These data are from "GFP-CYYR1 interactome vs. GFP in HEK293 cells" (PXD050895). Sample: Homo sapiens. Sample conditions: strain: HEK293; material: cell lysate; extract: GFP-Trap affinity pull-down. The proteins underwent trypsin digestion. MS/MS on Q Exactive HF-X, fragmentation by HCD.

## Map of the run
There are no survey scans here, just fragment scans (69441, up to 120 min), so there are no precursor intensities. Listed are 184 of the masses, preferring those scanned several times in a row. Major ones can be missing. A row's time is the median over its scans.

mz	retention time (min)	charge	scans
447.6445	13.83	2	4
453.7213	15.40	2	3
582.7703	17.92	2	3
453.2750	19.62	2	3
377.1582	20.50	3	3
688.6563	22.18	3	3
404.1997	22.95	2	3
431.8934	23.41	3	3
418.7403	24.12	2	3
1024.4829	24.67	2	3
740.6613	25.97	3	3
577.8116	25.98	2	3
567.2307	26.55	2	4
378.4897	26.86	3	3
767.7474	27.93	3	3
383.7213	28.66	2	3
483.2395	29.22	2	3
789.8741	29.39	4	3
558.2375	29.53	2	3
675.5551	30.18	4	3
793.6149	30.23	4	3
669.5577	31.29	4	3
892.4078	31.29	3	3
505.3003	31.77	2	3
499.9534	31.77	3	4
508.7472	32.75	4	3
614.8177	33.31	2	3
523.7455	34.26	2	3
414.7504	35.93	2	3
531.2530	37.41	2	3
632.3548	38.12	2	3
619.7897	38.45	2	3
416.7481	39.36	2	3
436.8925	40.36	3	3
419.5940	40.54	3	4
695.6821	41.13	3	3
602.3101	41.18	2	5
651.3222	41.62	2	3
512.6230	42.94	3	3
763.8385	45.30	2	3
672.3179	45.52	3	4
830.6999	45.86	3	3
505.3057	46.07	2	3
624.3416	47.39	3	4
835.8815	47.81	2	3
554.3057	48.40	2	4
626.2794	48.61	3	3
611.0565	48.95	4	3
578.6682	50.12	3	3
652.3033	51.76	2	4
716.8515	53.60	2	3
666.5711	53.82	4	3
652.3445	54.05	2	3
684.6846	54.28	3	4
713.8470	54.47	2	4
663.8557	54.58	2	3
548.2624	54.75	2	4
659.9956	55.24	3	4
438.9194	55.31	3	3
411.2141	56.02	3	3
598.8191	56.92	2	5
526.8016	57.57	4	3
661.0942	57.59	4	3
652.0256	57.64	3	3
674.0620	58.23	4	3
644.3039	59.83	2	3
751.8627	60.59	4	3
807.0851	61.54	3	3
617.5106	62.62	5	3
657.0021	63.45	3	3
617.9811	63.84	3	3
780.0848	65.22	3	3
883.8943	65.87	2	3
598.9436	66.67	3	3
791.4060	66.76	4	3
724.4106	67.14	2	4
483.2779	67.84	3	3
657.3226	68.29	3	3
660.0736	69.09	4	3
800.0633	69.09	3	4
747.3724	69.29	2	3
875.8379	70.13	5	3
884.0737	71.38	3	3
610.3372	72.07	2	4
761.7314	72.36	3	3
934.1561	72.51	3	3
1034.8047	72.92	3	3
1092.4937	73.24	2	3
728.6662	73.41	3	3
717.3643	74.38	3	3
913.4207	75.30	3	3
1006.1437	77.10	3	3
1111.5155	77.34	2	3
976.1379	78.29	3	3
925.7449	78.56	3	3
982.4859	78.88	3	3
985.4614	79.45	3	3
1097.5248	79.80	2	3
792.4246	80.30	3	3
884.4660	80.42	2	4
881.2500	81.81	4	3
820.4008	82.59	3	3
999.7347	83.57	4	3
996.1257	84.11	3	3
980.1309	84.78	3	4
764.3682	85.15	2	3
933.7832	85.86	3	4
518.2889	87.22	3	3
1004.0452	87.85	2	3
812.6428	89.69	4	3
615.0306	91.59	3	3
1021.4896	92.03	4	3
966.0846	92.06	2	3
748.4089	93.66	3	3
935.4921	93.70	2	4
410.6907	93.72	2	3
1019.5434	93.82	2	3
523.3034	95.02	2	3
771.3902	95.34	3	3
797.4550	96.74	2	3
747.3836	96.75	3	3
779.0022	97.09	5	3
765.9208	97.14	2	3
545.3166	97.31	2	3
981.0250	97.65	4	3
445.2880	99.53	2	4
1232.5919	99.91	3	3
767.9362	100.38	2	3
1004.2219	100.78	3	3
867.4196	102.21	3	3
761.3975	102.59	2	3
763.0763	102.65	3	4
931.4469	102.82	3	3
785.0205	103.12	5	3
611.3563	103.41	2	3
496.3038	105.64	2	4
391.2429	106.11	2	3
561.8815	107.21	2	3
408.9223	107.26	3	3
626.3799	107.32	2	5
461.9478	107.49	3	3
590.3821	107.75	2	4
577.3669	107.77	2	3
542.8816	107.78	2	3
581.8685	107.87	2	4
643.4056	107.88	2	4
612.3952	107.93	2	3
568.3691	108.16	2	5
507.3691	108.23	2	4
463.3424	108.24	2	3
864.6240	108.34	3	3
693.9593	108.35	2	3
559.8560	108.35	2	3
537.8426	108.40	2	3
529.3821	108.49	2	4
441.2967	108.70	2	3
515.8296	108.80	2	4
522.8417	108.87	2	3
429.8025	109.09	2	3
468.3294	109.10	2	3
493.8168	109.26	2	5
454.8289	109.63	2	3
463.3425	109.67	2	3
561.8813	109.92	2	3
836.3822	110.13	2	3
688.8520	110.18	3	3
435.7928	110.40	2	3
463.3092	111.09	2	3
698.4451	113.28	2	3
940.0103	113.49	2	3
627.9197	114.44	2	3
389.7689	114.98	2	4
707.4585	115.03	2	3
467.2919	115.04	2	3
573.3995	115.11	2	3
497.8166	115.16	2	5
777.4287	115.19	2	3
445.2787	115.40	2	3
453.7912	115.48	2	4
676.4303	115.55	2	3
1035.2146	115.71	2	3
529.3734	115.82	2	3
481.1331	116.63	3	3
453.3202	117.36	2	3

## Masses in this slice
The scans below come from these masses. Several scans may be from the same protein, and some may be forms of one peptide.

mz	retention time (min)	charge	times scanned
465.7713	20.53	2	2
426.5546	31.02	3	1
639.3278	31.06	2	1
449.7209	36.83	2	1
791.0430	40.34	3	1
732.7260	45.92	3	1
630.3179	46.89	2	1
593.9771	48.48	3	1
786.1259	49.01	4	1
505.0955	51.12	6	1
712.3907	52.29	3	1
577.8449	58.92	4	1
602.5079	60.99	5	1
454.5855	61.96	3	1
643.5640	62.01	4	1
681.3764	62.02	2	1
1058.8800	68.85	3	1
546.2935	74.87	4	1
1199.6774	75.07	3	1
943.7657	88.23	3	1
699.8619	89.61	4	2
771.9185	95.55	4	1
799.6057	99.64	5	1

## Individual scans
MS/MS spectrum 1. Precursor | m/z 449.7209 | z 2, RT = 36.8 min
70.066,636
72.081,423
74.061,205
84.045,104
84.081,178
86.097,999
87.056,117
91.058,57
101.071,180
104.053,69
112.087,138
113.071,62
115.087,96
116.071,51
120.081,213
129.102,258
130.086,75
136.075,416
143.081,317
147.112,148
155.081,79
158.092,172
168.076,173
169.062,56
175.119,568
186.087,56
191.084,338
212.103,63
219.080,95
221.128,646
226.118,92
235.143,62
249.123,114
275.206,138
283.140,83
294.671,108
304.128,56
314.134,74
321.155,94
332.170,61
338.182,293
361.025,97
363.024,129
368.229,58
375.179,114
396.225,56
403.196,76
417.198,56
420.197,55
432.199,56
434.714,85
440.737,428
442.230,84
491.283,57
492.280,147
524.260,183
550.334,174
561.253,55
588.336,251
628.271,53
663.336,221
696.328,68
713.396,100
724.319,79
Candidates:
* SIHWPCR 0.55
Source protein: X-ray repair cross-complementing protein 5 (XRCC5, P13010), if the peptide is right
Peaks accounted for: 70.066 (Imm-P) | 86.097 (Imm-L/I) | 112.087 (Imm-R-NH3) | 158.092 (y1-NH3+) | 175.119 (y1+) | 338.182 (b3+) | 375.179 (y3+) | 524.260 (b4+) | 561.253 (y4+) | 696.328 (a6+) | 724.319 (b6+)

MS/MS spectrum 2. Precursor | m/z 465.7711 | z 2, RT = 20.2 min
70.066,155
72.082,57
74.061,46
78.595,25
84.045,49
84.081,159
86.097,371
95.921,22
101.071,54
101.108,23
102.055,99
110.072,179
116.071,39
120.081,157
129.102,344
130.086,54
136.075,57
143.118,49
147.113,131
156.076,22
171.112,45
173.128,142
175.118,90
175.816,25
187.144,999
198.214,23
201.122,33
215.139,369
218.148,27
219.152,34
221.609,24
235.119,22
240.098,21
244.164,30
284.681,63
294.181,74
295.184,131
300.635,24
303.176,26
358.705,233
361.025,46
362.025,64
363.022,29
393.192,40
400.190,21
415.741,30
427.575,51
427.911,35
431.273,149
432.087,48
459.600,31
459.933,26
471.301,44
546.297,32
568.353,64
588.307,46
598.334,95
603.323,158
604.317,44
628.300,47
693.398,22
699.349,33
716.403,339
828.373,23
Candidates:
* TILGDQRK 0.99
Source protein: Disks large-associated protein 5 (DLGAP5, Q15398)
Peaks accounted for: 74.061 (a1+) | 84.045 (Imm-Q-NH3) | 84.081 (Imm-K-NH3) | 86.097 (Imm-L/I) | 101.071 (Imm-Q) | 101.108 (Imm-K) | 129.102 (y1-H2O+) | 130.086 (y1-NH3+) | 143.118 (internal LG-CO) | 147.113 (y1+) | 171.112 (internal LG) | 187.144 (a2+) | 215.139 (b2+) | 358.705 (y6++) | 431.273 (y3+) | 546.297 (y4+) | 603.323 (y5+) | 716.403 (y6+)
Probable co-eluting peptide: RNEIDAEPPAKR [z=3] - 175.118 (y1+) | 400.190 (b3+) | 471.301 (y4+) | 568.353 (y5+) | 628.300 (b5+)

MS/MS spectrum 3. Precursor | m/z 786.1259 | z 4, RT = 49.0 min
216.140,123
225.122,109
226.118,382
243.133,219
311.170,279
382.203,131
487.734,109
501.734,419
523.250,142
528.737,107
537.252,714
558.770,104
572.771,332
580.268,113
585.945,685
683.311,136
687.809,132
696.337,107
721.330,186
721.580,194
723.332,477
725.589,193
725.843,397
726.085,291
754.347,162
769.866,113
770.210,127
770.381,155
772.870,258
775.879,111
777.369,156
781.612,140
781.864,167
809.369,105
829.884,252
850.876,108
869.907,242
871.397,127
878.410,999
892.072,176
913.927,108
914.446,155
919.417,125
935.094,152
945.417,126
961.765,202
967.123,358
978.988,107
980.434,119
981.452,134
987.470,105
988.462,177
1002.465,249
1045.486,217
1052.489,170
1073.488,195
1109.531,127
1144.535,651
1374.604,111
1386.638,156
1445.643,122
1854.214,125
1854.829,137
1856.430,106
Candidates:
* EIPQAERYQEAAPNVANNTGPHAASCFGAK 0.90
Source protein: Catenin delta-1 (CTNND1, O60716)
Peaks accounted for: 225.122 (b2-H2O+) | 226.118 (internal PQ) | 243.133 (b2+) | 311.170 (internal PNV) | 523.250 (y11++) | 585.945 (y18+++) | 683.311 (y7+) | 687.809 (y14++) | 723.332 (y15++) | 725.589 (y28++++) | 725.843 (y28++++ 13C) | 754.347 (y8+) | 772.870 (y16++) | 781.612 (parent-H2O++++) | 781.864 (parent-NH3++++) | 829.884 (y17++) | 869.907 (y18-NH3++) | 878.410 (y18++) | 892.072 (y26+++) | 913.927 (y19++) | 967.123 (y28+++) | 987.470 (b8+) | 988.462 (y10+) | 1045.486 (y11+) | 1374.604 (y14+) | 1386.638 (b12+) | 1445.643 (y15+)

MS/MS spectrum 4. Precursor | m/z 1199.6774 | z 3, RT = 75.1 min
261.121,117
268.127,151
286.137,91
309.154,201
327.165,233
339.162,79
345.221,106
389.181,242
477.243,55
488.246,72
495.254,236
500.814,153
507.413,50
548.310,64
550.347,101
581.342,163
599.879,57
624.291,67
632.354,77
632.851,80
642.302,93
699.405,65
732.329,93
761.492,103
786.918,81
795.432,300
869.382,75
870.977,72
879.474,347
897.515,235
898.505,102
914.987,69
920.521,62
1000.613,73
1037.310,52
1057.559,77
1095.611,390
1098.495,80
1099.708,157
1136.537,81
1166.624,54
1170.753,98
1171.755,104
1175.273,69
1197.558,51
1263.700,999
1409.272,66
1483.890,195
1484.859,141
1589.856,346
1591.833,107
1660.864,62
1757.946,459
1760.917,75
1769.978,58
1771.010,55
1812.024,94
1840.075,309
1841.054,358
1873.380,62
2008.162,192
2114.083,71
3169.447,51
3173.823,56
Candidates:
* ILRPAPLPAAVVPSTPTSAPAPTQPAPTPTSGPIGLR 0.90
Source protein: Uncharacterized protein C15orf39 (C15orf39, Q6ZRI6)
Peaks accounted for: 268.127 (internal PST-H2O) | 286.137 (internal PST) | 309.154 (internal PTQ-H2O) | 327.165 (internal PTQ) | 345.221 (y3+) | 495.254 (internal PAPTQ) | 500.814 (b10++) | 548.310 (y11++) | 550.347 (b11++) | 599.879 (b12++) | 632.354 (y13++) | 632.851 (y13++ 13C) | 699.405 (y7+) | 761.492 (b7+) | 786.918 (y16-NH3++) | 795.432 (y16++) | 870.977 (y18-NH3++) | 879.474 (y18++) | 897.515 (y9+) | 914.987 (y19++) | 920.521 (b19++) | 1000.613 (b10+) | 1057.559 (y22++) | 1095.611 (y11+) | 1099.708 (b11+) | 1166.624 (y12+) | 1263.700 (y13+) | 1483.890 (b15+) | 1589.856 (y16+) | 1660.864 (y17+) | 1757.946 (y18+) | 1840.075 (b19+) | 2008.162 (b21+) | 2114.083 (y22+)

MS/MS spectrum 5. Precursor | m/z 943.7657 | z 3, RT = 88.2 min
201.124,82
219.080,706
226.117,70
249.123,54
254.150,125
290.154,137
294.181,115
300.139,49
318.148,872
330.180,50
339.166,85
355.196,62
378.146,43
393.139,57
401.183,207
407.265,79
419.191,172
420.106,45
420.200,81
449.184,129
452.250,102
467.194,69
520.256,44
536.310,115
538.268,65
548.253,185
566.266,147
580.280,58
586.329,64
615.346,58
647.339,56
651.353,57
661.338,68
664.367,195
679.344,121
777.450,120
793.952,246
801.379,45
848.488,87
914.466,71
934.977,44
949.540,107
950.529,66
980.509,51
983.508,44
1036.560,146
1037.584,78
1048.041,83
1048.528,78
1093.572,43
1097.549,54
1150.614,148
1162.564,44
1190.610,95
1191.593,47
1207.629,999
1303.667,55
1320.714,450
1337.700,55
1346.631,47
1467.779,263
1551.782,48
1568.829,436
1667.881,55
Candidates:
* (+42.01)-M(+15.99)DDSEVESTASILASVKEQEAQFEK 0.60
Source protein: Catenin delta-1 (CTNND1, O60716), if the peptide is right
Peaks accounted for: 420.106 (b3+) | 983.508 (y18++) | 1048.041 (y19++) | 1097.549 (y20++)

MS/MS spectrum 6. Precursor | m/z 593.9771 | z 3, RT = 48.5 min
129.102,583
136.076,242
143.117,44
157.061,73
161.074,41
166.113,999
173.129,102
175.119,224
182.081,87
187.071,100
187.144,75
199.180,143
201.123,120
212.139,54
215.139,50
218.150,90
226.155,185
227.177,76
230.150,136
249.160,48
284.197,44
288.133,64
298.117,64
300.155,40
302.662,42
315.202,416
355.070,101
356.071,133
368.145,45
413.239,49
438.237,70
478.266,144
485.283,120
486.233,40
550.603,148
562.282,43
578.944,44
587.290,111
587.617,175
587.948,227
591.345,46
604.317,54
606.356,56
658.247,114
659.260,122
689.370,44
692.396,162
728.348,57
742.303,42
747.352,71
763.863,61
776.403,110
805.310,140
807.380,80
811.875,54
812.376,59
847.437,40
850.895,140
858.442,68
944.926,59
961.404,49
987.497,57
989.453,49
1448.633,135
Candidates:
* TKPPEGYDTVTLYPKA 0.90
Source protein: Isoform 2 of PDZ and LIM domain protein 3 (PDLIM3, Q53GG5-2) (or a close relative)
Peaks accounted for: 136.076 (Imm-Y) | 201.123 (y2-NH3+) | 212.139 (b2-H2O+) | 218.150 (y2+) | 230.150 (b2+) | 315.202 (y3+) | 478.266 (y4+) | 591.345 (y5+) | 692.396 (y6+) | 989.453 (b9+)

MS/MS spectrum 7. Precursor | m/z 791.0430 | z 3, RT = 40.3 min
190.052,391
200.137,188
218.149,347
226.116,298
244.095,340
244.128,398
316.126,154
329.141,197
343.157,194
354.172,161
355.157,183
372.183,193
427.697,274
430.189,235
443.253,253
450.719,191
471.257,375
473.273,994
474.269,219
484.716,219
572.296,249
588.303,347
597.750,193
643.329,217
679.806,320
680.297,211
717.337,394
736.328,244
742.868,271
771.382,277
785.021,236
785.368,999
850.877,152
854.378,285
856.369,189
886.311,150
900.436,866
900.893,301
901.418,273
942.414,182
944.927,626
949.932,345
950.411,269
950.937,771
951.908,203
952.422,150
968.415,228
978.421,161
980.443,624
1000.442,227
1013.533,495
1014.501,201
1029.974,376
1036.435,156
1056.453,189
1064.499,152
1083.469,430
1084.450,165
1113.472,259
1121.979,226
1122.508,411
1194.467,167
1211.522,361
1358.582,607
Candidates:
* KDQVTAQEIFQDNHEDGPTAK 0.99
Source protein: X-ray repair cross-complementing protein 5 (XRCC5, P13010)
Peaks accounted for: 200.137 (y2-H2O+) | 218.149 (y2+) | 226.116 (b2-H2O+) | 244.128 (b2+) | 329.141 (internal AQE) | 354.172 (b3-H2O+) | 355.157 (b3-NH3+) | 372.183 (b3+) | 427.697 (y8++) | 430.189 (internal TAQE) | 450.719 (b8++) | 471.257 (b4+) | 473.273 (y5+) | 484.716 (y9++) | 572.296 (b5+) | 588.303 (y6+) | 597.750 (y11-NH3++) | 643.329 (b6+) | 679.806 (y12++) | 717.337 (y7+) | 785.368 (parent-NH3+++) | 856.369 (y15-NH3++) | 900.436 (b8+) | 942.414 (y17-NH3++) | 949.932 (b16++) | 950.937 (y17++) | 978.421 (b17++) | 1013.533 (b9+) | 1064.499 (y19++) | 1083.469 (y10+) | 1211.522 (y11+) | 1358.582 (y12+)

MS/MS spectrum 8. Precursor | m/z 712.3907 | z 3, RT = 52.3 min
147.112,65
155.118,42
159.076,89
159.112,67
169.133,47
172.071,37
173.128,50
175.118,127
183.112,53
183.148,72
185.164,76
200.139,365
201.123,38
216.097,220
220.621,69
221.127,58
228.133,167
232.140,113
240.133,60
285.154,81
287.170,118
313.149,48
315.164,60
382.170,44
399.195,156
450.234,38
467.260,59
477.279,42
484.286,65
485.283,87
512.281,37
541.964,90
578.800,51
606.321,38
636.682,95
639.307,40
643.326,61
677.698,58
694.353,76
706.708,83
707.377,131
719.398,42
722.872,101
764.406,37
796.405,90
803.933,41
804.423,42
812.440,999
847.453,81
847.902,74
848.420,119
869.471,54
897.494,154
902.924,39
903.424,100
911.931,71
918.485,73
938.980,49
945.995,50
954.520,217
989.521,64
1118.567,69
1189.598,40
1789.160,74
Candidates:
* NLNGLPIKEVPSLERNEGR 0.99
Source protein: Disks large-associated protein 5 (DLGAP5, Q15398)
Peaks accounted for: 172.071 (internal NG) | 173.128 (internal SL-CO) | 175.118 (y1+) | 183.112 (internal SL-H2O) | 200.139 (a2+) | 201.123 (internal SL) | 228.133 (b2+) | 232.140 (y2+) | 285.154 (internal LNG) | 382.170 (b4-NH3+) | 399.195 (b4+) | 484.286 (a5+) | 512.281 (b5+) | 578.800 (y10++) | 636.682 (y17+++) | 643.326 (y11++) | 706.708 (parent-NH3+++) | 707.377 (y12++) | 803.933 (y14-NH3++) | 812.440 (y14++) | 897.494 (y16++) | 945.995 (y17-NH3++) | 954.520 (y17++)

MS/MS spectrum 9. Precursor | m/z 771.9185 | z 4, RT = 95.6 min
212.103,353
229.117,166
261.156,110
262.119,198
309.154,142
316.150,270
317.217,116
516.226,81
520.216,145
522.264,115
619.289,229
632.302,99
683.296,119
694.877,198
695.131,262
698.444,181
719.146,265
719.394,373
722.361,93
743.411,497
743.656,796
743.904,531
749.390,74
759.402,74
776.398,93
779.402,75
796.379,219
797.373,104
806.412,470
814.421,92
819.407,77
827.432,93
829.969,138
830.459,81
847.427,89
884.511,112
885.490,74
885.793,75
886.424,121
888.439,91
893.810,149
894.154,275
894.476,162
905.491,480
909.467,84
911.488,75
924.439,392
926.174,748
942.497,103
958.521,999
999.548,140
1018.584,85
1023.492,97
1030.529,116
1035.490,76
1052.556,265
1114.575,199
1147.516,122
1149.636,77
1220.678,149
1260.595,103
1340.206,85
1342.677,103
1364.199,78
Candidates:
* GGPPPPNWRQPELPEVIAMLGFRLDAVK 0.90
Source protein: Catenin delta-1 (CTNND1, O60716)
Peaks accounted for: 212.103 (b3+) | 309.154 (b4+) | 317.217 (y3+) | 829.969 (y15++) | 893.810 (y23+++) | 926.174 (y24+++) | 958.521 (y25+++) | 999.548 (y18++) | 1018.584 (y9+) | 1149.636 (y10+) | 1220.678 (y11+) | 1340.206 (y23++)
Probable co-eluting peptide: VEGTEPTTAFNLFVGNLNFNK [z=3] - 229.117 (b2+) | 261.156 (y2+) | 516.226 (b5+) | 522.264 (y4+) | 749.390 (y6+) | 806.412 (y7+) | 1147.516 (b11+)

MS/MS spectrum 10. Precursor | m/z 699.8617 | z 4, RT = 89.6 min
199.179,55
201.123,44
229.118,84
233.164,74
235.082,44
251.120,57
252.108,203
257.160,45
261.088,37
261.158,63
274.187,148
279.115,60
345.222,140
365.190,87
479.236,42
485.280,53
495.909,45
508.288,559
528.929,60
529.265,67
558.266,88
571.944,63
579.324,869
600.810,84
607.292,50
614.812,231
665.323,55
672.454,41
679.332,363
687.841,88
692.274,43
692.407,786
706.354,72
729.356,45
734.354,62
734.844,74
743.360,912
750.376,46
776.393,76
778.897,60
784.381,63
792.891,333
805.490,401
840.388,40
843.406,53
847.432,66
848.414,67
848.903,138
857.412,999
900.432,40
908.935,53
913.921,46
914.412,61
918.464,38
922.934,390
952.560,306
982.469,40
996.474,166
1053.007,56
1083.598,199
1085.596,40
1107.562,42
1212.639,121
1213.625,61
Candidates:
* NHLNQVGHTGGLEQVEMFLLAYAVR 0.99
Source protein: Ubiquitin thioesterase otulin (OTULIN, Q96BN8)
Peaks accounted for: 201.123 (internal VE-CO) | 229.118 (internal VE) | 233.164 (internal FL-CO) | 235.082 (b2-NH3+) | 251.120 (internal MF-CO) | 252.108 (b2+) | 257.160 (y2-NH3+) | 261.088 (internal EM) | 261.158 (internal FL) | 274.187 (y2+) | 279.115 (internal MF) | 345.222 (y3+) | 365.190 (b3+) | 479.236 (b4+) | 495.909 (b14+++) | 508.288 (y4+) | 528.929 (b15+++) | 529.265 (b15+++ 13C) | 558.266 (b11++) | 571.944 (b16+++) | 579.324 (y5+) | 607.292 (b5+) | 614.812 (b12++) | 679.332 (b13++) | 692.407 (y6+) | 706.354 (b6+) | 734.354 (b14-H2O++) | 734.844 (b14-NH3++) | 743.360 (b14++) | 776.393 (y13-NH3++) | 784.381 (b15-NH3++) | 792.891 (b15++) | 805.490 (y7+) | 848.414 (b16-H2O++) | 848.903 (b16-NH3++) | 857.412 (b16++) | 900.432 (b8+) | 913.921 (b17-H2O++) | 914.412 (b17-NH3++) | 922.934 (b17++) | 952.560 (y8+) | 996.474 (b18++) | 1053.007 (b19++) | 1083.598 (y9+) | 1212.639 (y10+)

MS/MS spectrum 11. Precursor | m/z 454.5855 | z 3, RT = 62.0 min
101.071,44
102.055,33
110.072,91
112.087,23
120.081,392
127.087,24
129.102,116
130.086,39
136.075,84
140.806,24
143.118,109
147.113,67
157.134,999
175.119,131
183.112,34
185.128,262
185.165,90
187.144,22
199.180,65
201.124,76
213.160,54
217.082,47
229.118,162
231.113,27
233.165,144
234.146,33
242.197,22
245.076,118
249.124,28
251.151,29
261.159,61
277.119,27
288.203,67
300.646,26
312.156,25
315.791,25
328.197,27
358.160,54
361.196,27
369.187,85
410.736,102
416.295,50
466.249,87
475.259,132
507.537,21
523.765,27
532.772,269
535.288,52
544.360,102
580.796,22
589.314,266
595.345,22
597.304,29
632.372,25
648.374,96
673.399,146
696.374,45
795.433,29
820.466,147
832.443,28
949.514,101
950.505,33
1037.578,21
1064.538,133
Candidates:
* AIIDEFEQKLR 0.99
Source protein: Condensin complex subunit 1 (NCAPD2, Q15021)
Peaks accounted for: 101.071 (Imm-Q) | 102.055 (Imm-E) | 112.087 (Imm-R-NH3) | 120.081 (Imm-F) | 157.134 (a2+) | 175.119 (y1+) | 185.128 (b2+) | 201.124 (internal ID-CO) | 217.082 (internal DE-CO) | 229.118 (internal ID) | 245.076 (internal DE) | 249.124 (internal EF-CO) | 277.119 (internal EF) | 288.203 (y2+) | 328.197 (y5-H2O++) | 358.160 (internal IDE) | 410.736 (y6++) | 416.295 (y3+) | 466.249 (y7-H2O++) | 475.259 (y7++) | 523.765 (y8-H2O++) | 532.772 (y8++) | 544.360 (y4+) | 580.796 (y9-NH3++) | 589.314 (y9++) | 673.399 (y5+) | 820.466 (y6+) | 949.514 (y7+) | 1064.538 (y8+)

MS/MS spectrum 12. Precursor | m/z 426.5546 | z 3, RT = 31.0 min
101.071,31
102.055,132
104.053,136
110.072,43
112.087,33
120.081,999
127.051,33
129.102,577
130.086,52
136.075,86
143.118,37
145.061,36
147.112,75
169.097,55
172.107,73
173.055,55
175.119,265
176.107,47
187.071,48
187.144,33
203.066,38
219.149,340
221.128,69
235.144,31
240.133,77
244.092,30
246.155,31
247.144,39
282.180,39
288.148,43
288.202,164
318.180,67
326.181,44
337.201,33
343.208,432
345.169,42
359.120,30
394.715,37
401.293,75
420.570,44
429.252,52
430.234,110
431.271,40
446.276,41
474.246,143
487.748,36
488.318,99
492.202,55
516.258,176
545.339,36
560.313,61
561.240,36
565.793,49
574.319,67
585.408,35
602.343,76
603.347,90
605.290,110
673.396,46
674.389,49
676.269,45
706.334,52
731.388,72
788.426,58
Candidates:
* FVGDADLERQK 0.99
Source protein: Catenin delta-1 (CTNND1, O60716)
Peaks accounted for: 101.071 (Imm-Q) | 102.055 (Imm-E) | 112.087 (Imm-R-NH3) | 120.081 (Imm-F) | 129.102 (y1-H2O+) | 130.086 (y1-NH3+) | 147.112 (y1+) | 219.149 (a2+) | 244.092 (internal GDA) | 247.144 (b2+) | 337.201 (y5++) | 359.120 (internal GDAD) | 394.715 (y6++) | 430.234 (y7++) | 431.271 (y3+) | 487.748 (y8++) | 516.258 (y9++) | 560.313 (y4+) | 565.793 (y10++) | 673.396 (y5+) | 788.426 (y6+)
Probable co-eluting peptide: KGLFVEKMPAR [z=3] - 175.119 (y1+) | 246.155 (y2+) | 343.208 (y3+) | 446.276 (b4+) | 474.246 (y4+) | 545.339 (b5+) | 602.343 (y5+) | 674.389 (b6+) | 731.388 (y6+)

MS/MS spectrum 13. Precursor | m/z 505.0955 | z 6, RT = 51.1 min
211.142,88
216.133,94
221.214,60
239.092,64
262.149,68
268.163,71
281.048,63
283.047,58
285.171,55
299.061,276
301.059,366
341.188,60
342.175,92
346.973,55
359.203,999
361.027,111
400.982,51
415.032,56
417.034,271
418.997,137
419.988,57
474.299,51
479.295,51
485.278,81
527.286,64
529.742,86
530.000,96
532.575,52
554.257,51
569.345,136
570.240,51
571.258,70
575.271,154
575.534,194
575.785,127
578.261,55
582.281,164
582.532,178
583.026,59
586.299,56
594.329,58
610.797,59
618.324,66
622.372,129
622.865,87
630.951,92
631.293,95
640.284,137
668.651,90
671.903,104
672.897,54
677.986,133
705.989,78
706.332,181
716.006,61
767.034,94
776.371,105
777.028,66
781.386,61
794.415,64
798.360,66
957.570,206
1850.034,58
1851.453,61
Candidates:
* QAILGEHPSSFRHDGYGSHGPLLPLPSR 0.60
Source protein: Heterogeneous nuclear ribonucleoprotein L-like (HNRNPLL, Q8WVV9), if the peptide is right
Peaks accounted for: 262.149 (y2+) | 268.163 (internal GPL) | 285.171 (y5++) | 341.188 (y3-H2O+) | 342.175 (y3-NH3+) | 359.203 (y3+) | 569.345 (y5+) | 575.785 (b11-NH3++) | 594.329 (b6-H2O+)

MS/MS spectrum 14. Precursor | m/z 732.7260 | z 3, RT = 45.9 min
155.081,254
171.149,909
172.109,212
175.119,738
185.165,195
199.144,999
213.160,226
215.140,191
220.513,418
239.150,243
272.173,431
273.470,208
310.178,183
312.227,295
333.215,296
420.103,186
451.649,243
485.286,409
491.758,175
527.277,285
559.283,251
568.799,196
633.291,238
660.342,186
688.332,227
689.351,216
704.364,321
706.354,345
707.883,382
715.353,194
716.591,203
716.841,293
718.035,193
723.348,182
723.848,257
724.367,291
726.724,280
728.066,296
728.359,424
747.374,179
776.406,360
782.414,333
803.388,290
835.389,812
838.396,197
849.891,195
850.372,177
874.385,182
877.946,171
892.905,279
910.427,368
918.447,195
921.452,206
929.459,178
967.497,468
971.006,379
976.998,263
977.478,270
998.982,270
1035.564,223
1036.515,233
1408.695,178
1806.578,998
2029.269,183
Candidates:
* VRVSPQDANPLMANGTLTRR 0.90
Source protein: Catenin delta-1 (CTNND1, O60716)
Peaks accounted for: 175.119 (y1+) | 239.150 (b2-NH3+) | 707.883 (y13++) | 726.724 (parent-H2O+++) | 747.374 (b14++) | 782.414 (b7+) | 877.946 (y16++) | 921.452 (y17++) | 967.497 (b9+) | 971.006 (y18++)

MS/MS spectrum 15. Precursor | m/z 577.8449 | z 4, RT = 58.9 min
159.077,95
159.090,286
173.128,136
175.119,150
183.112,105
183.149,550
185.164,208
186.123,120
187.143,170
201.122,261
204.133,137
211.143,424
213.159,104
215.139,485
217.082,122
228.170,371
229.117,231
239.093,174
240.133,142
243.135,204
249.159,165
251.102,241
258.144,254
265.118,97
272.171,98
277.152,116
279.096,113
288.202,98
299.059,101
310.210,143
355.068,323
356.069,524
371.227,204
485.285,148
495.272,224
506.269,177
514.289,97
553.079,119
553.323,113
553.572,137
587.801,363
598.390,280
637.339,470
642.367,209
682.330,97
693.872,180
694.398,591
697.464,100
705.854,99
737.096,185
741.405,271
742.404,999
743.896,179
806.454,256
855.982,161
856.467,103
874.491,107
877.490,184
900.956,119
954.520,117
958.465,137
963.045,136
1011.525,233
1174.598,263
Candidates:
* VKGVTIVKPIVYGNVARYFGK 0.99
Source protein: YEATS domain-containing protein 4 (YEATS4, O95619)
Peaks accounted for: 173.128 (internal VT-CO) | 183.112 (internal VT-H2O) | 185.164 (internal IV-CO) | 186.123 (y2-H2O+) | 187.143 (internal TI-CO) | 201.122 (internal VT) | 204.133 (y2+) | 211.143 (b2-NH3+) | 213.159 (internal IV) | 215.139 (internal TI) | 228.170 (b2+) | 240.133 (internal GVT-H2O) | 258.144 (internal GVT) | 310.210 (internal PIV) | 371.227 (internal GVTI) | 495.272 (y13+++) | 506.269 (y9++) | 587.801 (y10++) | 598.390 (b6+) | 637.339 (y11++) | 642.367 (y17+++) | 693.872 (y12++) | 694.398 (y19+++) | 697.464 (b7+) | 737.096 (y20+++) | 741.405 (y6+) | 742.404 (y13++) | 806.454 (y14++) | 855.982 (y15++) | 954.520 (y8+) | 963.045 (y17++) | 1011.525 (y9+) | 1174.598 (y10+)

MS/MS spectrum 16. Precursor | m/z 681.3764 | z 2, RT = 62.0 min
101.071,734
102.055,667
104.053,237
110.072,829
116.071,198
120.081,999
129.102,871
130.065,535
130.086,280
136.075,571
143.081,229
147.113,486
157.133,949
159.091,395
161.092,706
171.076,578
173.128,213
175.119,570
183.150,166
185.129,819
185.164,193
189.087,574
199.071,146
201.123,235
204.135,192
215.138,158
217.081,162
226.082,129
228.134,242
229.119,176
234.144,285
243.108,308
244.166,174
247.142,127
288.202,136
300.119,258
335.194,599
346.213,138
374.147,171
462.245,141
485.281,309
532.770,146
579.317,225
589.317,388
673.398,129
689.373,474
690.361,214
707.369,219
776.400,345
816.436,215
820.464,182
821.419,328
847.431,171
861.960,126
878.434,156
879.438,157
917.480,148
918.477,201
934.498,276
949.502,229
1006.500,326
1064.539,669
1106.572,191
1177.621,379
Same neutral mass as scan 11, in a different charge state and at about the same time. Recurring here: scan 11's y1+, y2+, y5+, y6+, y7+, y8+, y8++ and y9++.
Candidates:
* AIIDEFEQKLR 0.99
Source protein: Condensin complex subunit 1 (NCAPD2, Q15021)
Peaks accounted for: 101.071 (Imm-Q) | 102.055 (Imm-E) | 120.081 (Imm-F) | 157.133 (a2+) | 175.119 (y1+) | 185.129 (b2+) | 288.202 (y2+) | 532.770 (y8++) | 589.317 (y9++) | 673.398 (y5+) | 820.464 (y6+) | 949.502 (y7+) | 1064.539 (y8+) | 1177.621 (y9+)
Probable co-eluting peptide: TSEPLHNVQVLNQMITSK [z=3] - 147.113 (y1+) | 189.087 (b2+) | 234.144 (y2+) | 335.194 (y3+) | 579.317 (y5+) | 821.419 (y7+) | 878.434 (b8+) | 934.498 (y8+) | 1006.500 (b9+)

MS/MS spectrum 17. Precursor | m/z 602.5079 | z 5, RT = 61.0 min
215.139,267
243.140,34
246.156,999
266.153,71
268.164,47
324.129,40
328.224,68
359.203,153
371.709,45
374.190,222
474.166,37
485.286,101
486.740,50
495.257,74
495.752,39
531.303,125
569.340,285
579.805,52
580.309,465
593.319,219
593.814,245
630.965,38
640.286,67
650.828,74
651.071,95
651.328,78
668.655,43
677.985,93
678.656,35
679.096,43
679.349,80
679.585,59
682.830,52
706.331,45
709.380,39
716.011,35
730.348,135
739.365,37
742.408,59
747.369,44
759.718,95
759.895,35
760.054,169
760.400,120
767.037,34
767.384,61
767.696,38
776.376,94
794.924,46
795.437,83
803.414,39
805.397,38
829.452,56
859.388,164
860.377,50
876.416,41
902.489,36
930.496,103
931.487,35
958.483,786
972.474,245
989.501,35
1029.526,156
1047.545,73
Candidates:
* (-17.03)-QAILGEHPSSFRHDGYGSHGPLLPLPSR 0.60
Source protein: Heterogeneous nuclear ribonucleoprotein L-like (HNRNPLL, Q8WVV9), if the peptide is right
Peaks accounted for: 268.164 (a3+) | 359.203 (y3+) | 569.340 (y5+) | 706.331 (b20+++) | 759.718 (y21+++) | 760.054 (y21+++ 13C) | 776.376 (b22+++) | 805.397 (y22+++)

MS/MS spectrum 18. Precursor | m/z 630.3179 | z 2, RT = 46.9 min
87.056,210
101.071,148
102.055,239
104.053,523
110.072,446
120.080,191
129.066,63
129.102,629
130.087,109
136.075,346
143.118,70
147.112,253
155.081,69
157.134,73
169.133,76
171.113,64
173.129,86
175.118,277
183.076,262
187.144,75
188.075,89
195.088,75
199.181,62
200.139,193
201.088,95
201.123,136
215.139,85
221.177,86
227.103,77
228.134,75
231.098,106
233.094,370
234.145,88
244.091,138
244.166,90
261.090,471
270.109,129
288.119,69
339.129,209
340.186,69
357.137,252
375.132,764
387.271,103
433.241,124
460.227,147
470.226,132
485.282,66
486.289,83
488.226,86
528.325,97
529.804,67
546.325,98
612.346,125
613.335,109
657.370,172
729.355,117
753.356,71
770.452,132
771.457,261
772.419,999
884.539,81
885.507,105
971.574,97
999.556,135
Candidates:
* MENLPEINTAK 0.99
Source protein: Disks large-associated protein 5 (DLGAP5, Q15398)
Peaks accounted for: 87.056 (Imm-N) | 102.055 (Imm-E) | 104.053 (Imm-M) | 129.102 (y1-H2O+) | 130.087 (y1-NH3+) | 147.112 (y1+) | 200.139 (y2-H2O+) | 201.123 (y2-NH3+) | 233.094 (a2+) | 261.090 (b2+) | 340.186 (internal LPE) | 375.132 (b3+) | 433.241 (y4+) | 488.226 (b4+) | 546.325 (y5+) | 657.370 (y6-H2O+) | 772.419 (y7+) | 885.507 (y8+) | 999.556 (y9+)

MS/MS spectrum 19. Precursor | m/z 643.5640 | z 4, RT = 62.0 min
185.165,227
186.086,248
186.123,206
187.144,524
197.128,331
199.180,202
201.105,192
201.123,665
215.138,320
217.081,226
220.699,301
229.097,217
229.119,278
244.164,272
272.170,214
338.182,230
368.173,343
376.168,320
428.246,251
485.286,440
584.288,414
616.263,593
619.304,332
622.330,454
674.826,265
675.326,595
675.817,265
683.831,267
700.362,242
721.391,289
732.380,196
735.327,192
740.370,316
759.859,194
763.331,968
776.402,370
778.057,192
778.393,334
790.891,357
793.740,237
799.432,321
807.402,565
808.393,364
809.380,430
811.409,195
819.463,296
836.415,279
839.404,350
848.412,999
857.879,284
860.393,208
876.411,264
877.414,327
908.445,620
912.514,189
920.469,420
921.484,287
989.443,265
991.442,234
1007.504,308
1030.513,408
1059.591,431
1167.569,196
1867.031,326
Candidates:
* DTRDQFLDTLQAHGHDVNSFVR 0.99
Source protein: Condensin complex subunit 1 (NCAPD2, Q15021)
Peaks accounted for: 217.081 (b2+) | 584.288 (y10++) | 616.263 (b5+) | 622.330 (y5+) | 674.826 (y12-H2O++) | 675.326 (y12-NH3++) | 683.831 (y12++) | 721.391 (y6+) | 740.370 (y13++) | 763.331 (b6+) | 790.891 (y14++) | 836.415 (y7+) | 839.404 (y15-H2O++) | 848.412 (y15++) | 876.411 (b7+) | 991.442 (b8+) | 1030.513 (y9+) | 1167.569 (y10+)

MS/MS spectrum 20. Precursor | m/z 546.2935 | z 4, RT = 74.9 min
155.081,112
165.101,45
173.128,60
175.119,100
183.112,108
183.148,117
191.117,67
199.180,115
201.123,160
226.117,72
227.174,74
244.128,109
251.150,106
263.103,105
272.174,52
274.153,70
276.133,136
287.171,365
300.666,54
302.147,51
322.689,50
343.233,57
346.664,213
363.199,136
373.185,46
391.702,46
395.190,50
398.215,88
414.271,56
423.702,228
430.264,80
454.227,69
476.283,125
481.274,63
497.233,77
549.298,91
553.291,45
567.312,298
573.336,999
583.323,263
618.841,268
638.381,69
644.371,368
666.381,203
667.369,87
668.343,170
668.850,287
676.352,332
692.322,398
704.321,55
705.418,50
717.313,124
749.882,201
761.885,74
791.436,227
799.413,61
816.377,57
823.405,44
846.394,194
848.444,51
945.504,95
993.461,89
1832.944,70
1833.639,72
Candidates:
* EVDKIVFDAGFFRVESPVK 0.90
Source protein: Disks large-associated protein 5 (DLGAP5, Q15398)
Peaks accounted for: 201.123 (a2+) | 276.133 (internal AGF) | 343.233 (y3+) | 430.264 (y4+) | 454.227 (b4-H2O+) | 481.274 (y8++) | 567.312 (b5-H2O+) | 583.323 (y10++) | 618.841 (y11++) | 666.381 (b6-H2O+) | 667.369 (b6-NH3+) | 676.352 (y12++) | 749.882 (y13++) | 799.413 (y14++)

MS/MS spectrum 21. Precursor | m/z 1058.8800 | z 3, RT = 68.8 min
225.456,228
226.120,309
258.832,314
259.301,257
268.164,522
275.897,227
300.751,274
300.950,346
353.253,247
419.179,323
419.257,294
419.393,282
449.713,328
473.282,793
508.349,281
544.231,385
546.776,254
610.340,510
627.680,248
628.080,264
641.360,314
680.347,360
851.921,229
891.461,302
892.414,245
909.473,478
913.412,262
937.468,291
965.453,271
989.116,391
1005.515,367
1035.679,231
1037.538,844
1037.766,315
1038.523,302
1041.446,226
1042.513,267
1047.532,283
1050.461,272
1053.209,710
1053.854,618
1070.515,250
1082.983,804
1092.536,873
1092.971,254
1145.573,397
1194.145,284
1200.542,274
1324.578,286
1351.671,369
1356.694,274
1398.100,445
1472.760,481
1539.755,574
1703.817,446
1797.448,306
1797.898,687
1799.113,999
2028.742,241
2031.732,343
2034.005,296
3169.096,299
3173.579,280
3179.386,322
Candidates:
* RQVVSASYNSPIGLYSTSNIQDALHGQLR 0.90
Source protein: Isoform 2 of PDZ and LIM domain protein 3 (PDLIM3, Q53GG5-2) (or a close relative)
Peaks accounted for: 268.164 (internal PIG) | 473.282 (y4+) | 546.776 (b10++) | 610.340 (y5+) | 641.360 (b6+) | 680.347 (b13++) | 851.921 (y15++) | 891.461 (b8+) | 909.473 (y8+) | 1005.515 (b9+) | 1037.538 (y9+) | 1053.209 (parent-NH3+++) | 1092.536 (b10+) | 1351.671 (b25++) | 1472.760 (b14+) | 1539.755 (y14+) | 1797.898 (y16-H2O+)

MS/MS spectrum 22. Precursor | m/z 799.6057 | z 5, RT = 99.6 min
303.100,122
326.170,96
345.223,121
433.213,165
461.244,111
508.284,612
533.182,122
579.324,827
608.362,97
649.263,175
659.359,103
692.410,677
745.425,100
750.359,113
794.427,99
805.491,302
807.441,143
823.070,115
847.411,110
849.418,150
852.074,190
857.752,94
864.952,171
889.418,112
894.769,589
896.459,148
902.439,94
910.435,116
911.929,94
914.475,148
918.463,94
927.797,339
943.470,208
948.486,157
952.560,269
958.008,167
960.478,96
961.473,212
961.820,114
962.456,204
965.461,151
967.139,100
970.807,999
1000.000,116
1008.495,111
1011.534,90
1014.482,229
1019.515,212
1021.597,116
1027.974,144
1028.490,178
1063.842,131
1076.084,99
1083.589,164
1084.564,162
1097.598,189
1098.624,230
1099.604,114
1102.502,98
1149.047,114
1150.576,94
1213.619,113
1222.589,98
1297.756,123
Candidates:
* DTSNDPGQLLRNHLNQVGHTGGLEQVEMFLLAYAVR picked at isotope +1 0.85
Source protein: Ubiquitin thioesterase otulin (OTULIN, Q96BN8)
Peaks accounted for: 345.223 (y3+) | 508.284 (y4+) | 533.182 (b5+) | 579.324 (y5+) | 692.410 (y6+) | 805.491 (y7+) | 852.074 (b24+++) | 894.769 (b25+++) | 902.439 (b16++) | 927.797 (b26+++) | 943.470 (b17-NH3++) | 952.560 (y8+) | 970.807 (b27+++) | 1014.482 (b28+++) | 1083.589 (y9+)

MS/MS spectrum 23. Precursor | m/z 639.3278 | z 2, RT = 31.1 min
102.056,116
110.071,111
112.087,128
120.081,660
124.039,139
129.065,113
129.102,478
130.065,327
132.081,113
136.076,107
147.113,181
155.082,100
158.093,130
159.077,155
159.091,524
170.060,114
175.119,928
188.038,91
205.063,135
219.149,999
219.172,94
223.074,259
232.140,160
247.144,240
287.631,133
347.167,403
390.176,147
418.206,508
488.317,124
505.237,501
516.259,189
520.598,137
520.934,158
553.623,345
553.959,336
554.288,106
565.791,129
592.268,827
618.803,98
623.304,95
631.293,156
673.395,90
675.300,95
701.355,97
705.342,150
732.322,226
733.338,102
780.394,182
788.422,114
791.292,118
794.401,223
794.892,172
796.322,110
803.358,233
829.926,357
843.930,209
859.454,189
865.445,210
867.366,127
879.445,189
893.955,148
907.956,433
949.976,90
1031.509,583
Same neutral mass as scan 12, in a different charge state and at about the same time. Recurring here: scan 12's b2+, y1+, y5+, y6+, y9++ and y10++.
Candidates:
* FVGDADLERQK 0.99
Source protein: Catenin delta-1 (CTNND1, O60716)
Peaks accounted for: 102.056 (Imm-E) | 112.087 (Imm-R-NH3) | 120.081 (Imm-F) | 129.102 (y1-H2O+) | 147.113 (y1+) | 219.149 (a2+) | 247.144 (b2+) | 516.259 (y9++) | 565.791 (y10++) | 673.395 (y5+) | 788.422 (y6+) | 859.454 (y7+) | 1031.509 (y9+)

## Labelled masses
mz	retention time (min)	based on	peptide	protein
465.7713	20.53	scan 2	TILGDQRK	DLGAP5
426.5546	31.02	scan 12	FVGDADLERQK	CTNND1
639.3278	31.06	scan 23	FVGDADLERQK	CTNND1
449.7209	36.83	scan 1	SIHWPCR (uncertain)	XRCC5, if the peptide is right
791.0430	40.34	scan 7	KDQVTAQEIFQDNHEDGPTAK	XRCC5
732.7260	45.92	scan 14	VRVSPQDANPLMANGTLTRR	CTNND1
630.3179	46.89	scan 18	MENLPEINTAK	DLGAP5
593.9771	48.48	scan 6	TKPPEGYDTVTLYPKA	PDLIM3 (or a close relative)
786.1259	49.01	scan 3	EIPQAERYQEAAPNVANNTGPHAASCFGAK	CTNND1
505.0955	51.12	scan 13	QAILGEHPSSFRHDGYGSHGPLLPLPSR (uncertain)	HNRNPLL, if the peptide is right
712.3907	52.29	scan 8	NLNGLPIKEVPSLERNEGR	DLGAP5
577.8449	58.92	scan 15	VKGVTIVKPIVYGNVARYFGK	YEATS4
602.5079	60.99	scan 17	(-17.03)-QAILGEHPSSFRHDGYGSHGPLLPLPSR (uncertain)	HNRNPLL, if the peptide is right
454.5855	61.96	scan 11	AIIDEFEQKLR	NCAPD2
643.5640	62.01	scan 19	DTRDQFLDTLQAHGHDVNSFVR	NCAPD2
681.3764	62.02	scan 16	AIIDEFEQKLR	NCAPD2
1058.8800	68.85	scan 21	RQVVSASYNSPIGLYSTSNIQDALHGQLR	PDLIM3 (or a close relative)
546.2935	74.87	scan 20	EVDKIVFDAGFFRVESPVK	DLGAP5
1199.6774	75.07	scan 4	ILRPAPLPAAVVPSTPTSAPAPTQPAPTPTSGPIGLR	C15orf39
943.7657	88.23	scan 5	(+42.01)-M(+15.99)DDSEVESTASILASVKEQEAQFEK (uncertain)	CTNND1, if the peptide is right
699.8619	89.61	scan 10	NHLNQVGHTGGLEQVEMFLLAYAVR	OTULIN
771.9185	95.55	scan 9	GGPPPPNWRQPELPEVIAMLGFRLDAVK	CTNND1
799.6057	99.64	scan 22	DTSNDPGQLLRNHLNQVGHTGGLEQVEMFLLAYAVR picked at isotope +1	OTULIN

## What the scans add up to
- Scans 2, 8, 18 and 20: 4 peptides of Disks large-associated protein 5 (DLGAP5, Q15398). These scans cover residues 84-91, 290-300, 404-422 and 603-621 of its 846 residues.
- Scans 3, 9, 12, 14 and 23: 4 peptides of Catenin delta-1 (CTNND1, O60716). These scans cover residues 44-63, 69-79, 356-383 and 593-622 of its 968 residues. Scan 5 may belong here too.
- Scans 6 and 21: 2 peptides of Isoform 2 of PDZ and LIM domain protein 3 (PDLIM3, Q53GG5-2). These scans cover residues 136-164 and 301-316 of its 316 residues. Each could also come from a close relative.
- Scans 10 and 22: 2 peptides of Ubiquitin thioesterase otulin (OTULIN, Q96BN8). These scans cover residues 264-299 of its 352 residues.
- Scans 11, 16 and 19: 2 peptides of Condensin complex subunit 1 (NCAPD2, Q15021). These scans cover residues 360-381 and 1280-1290 of its 1401 residues.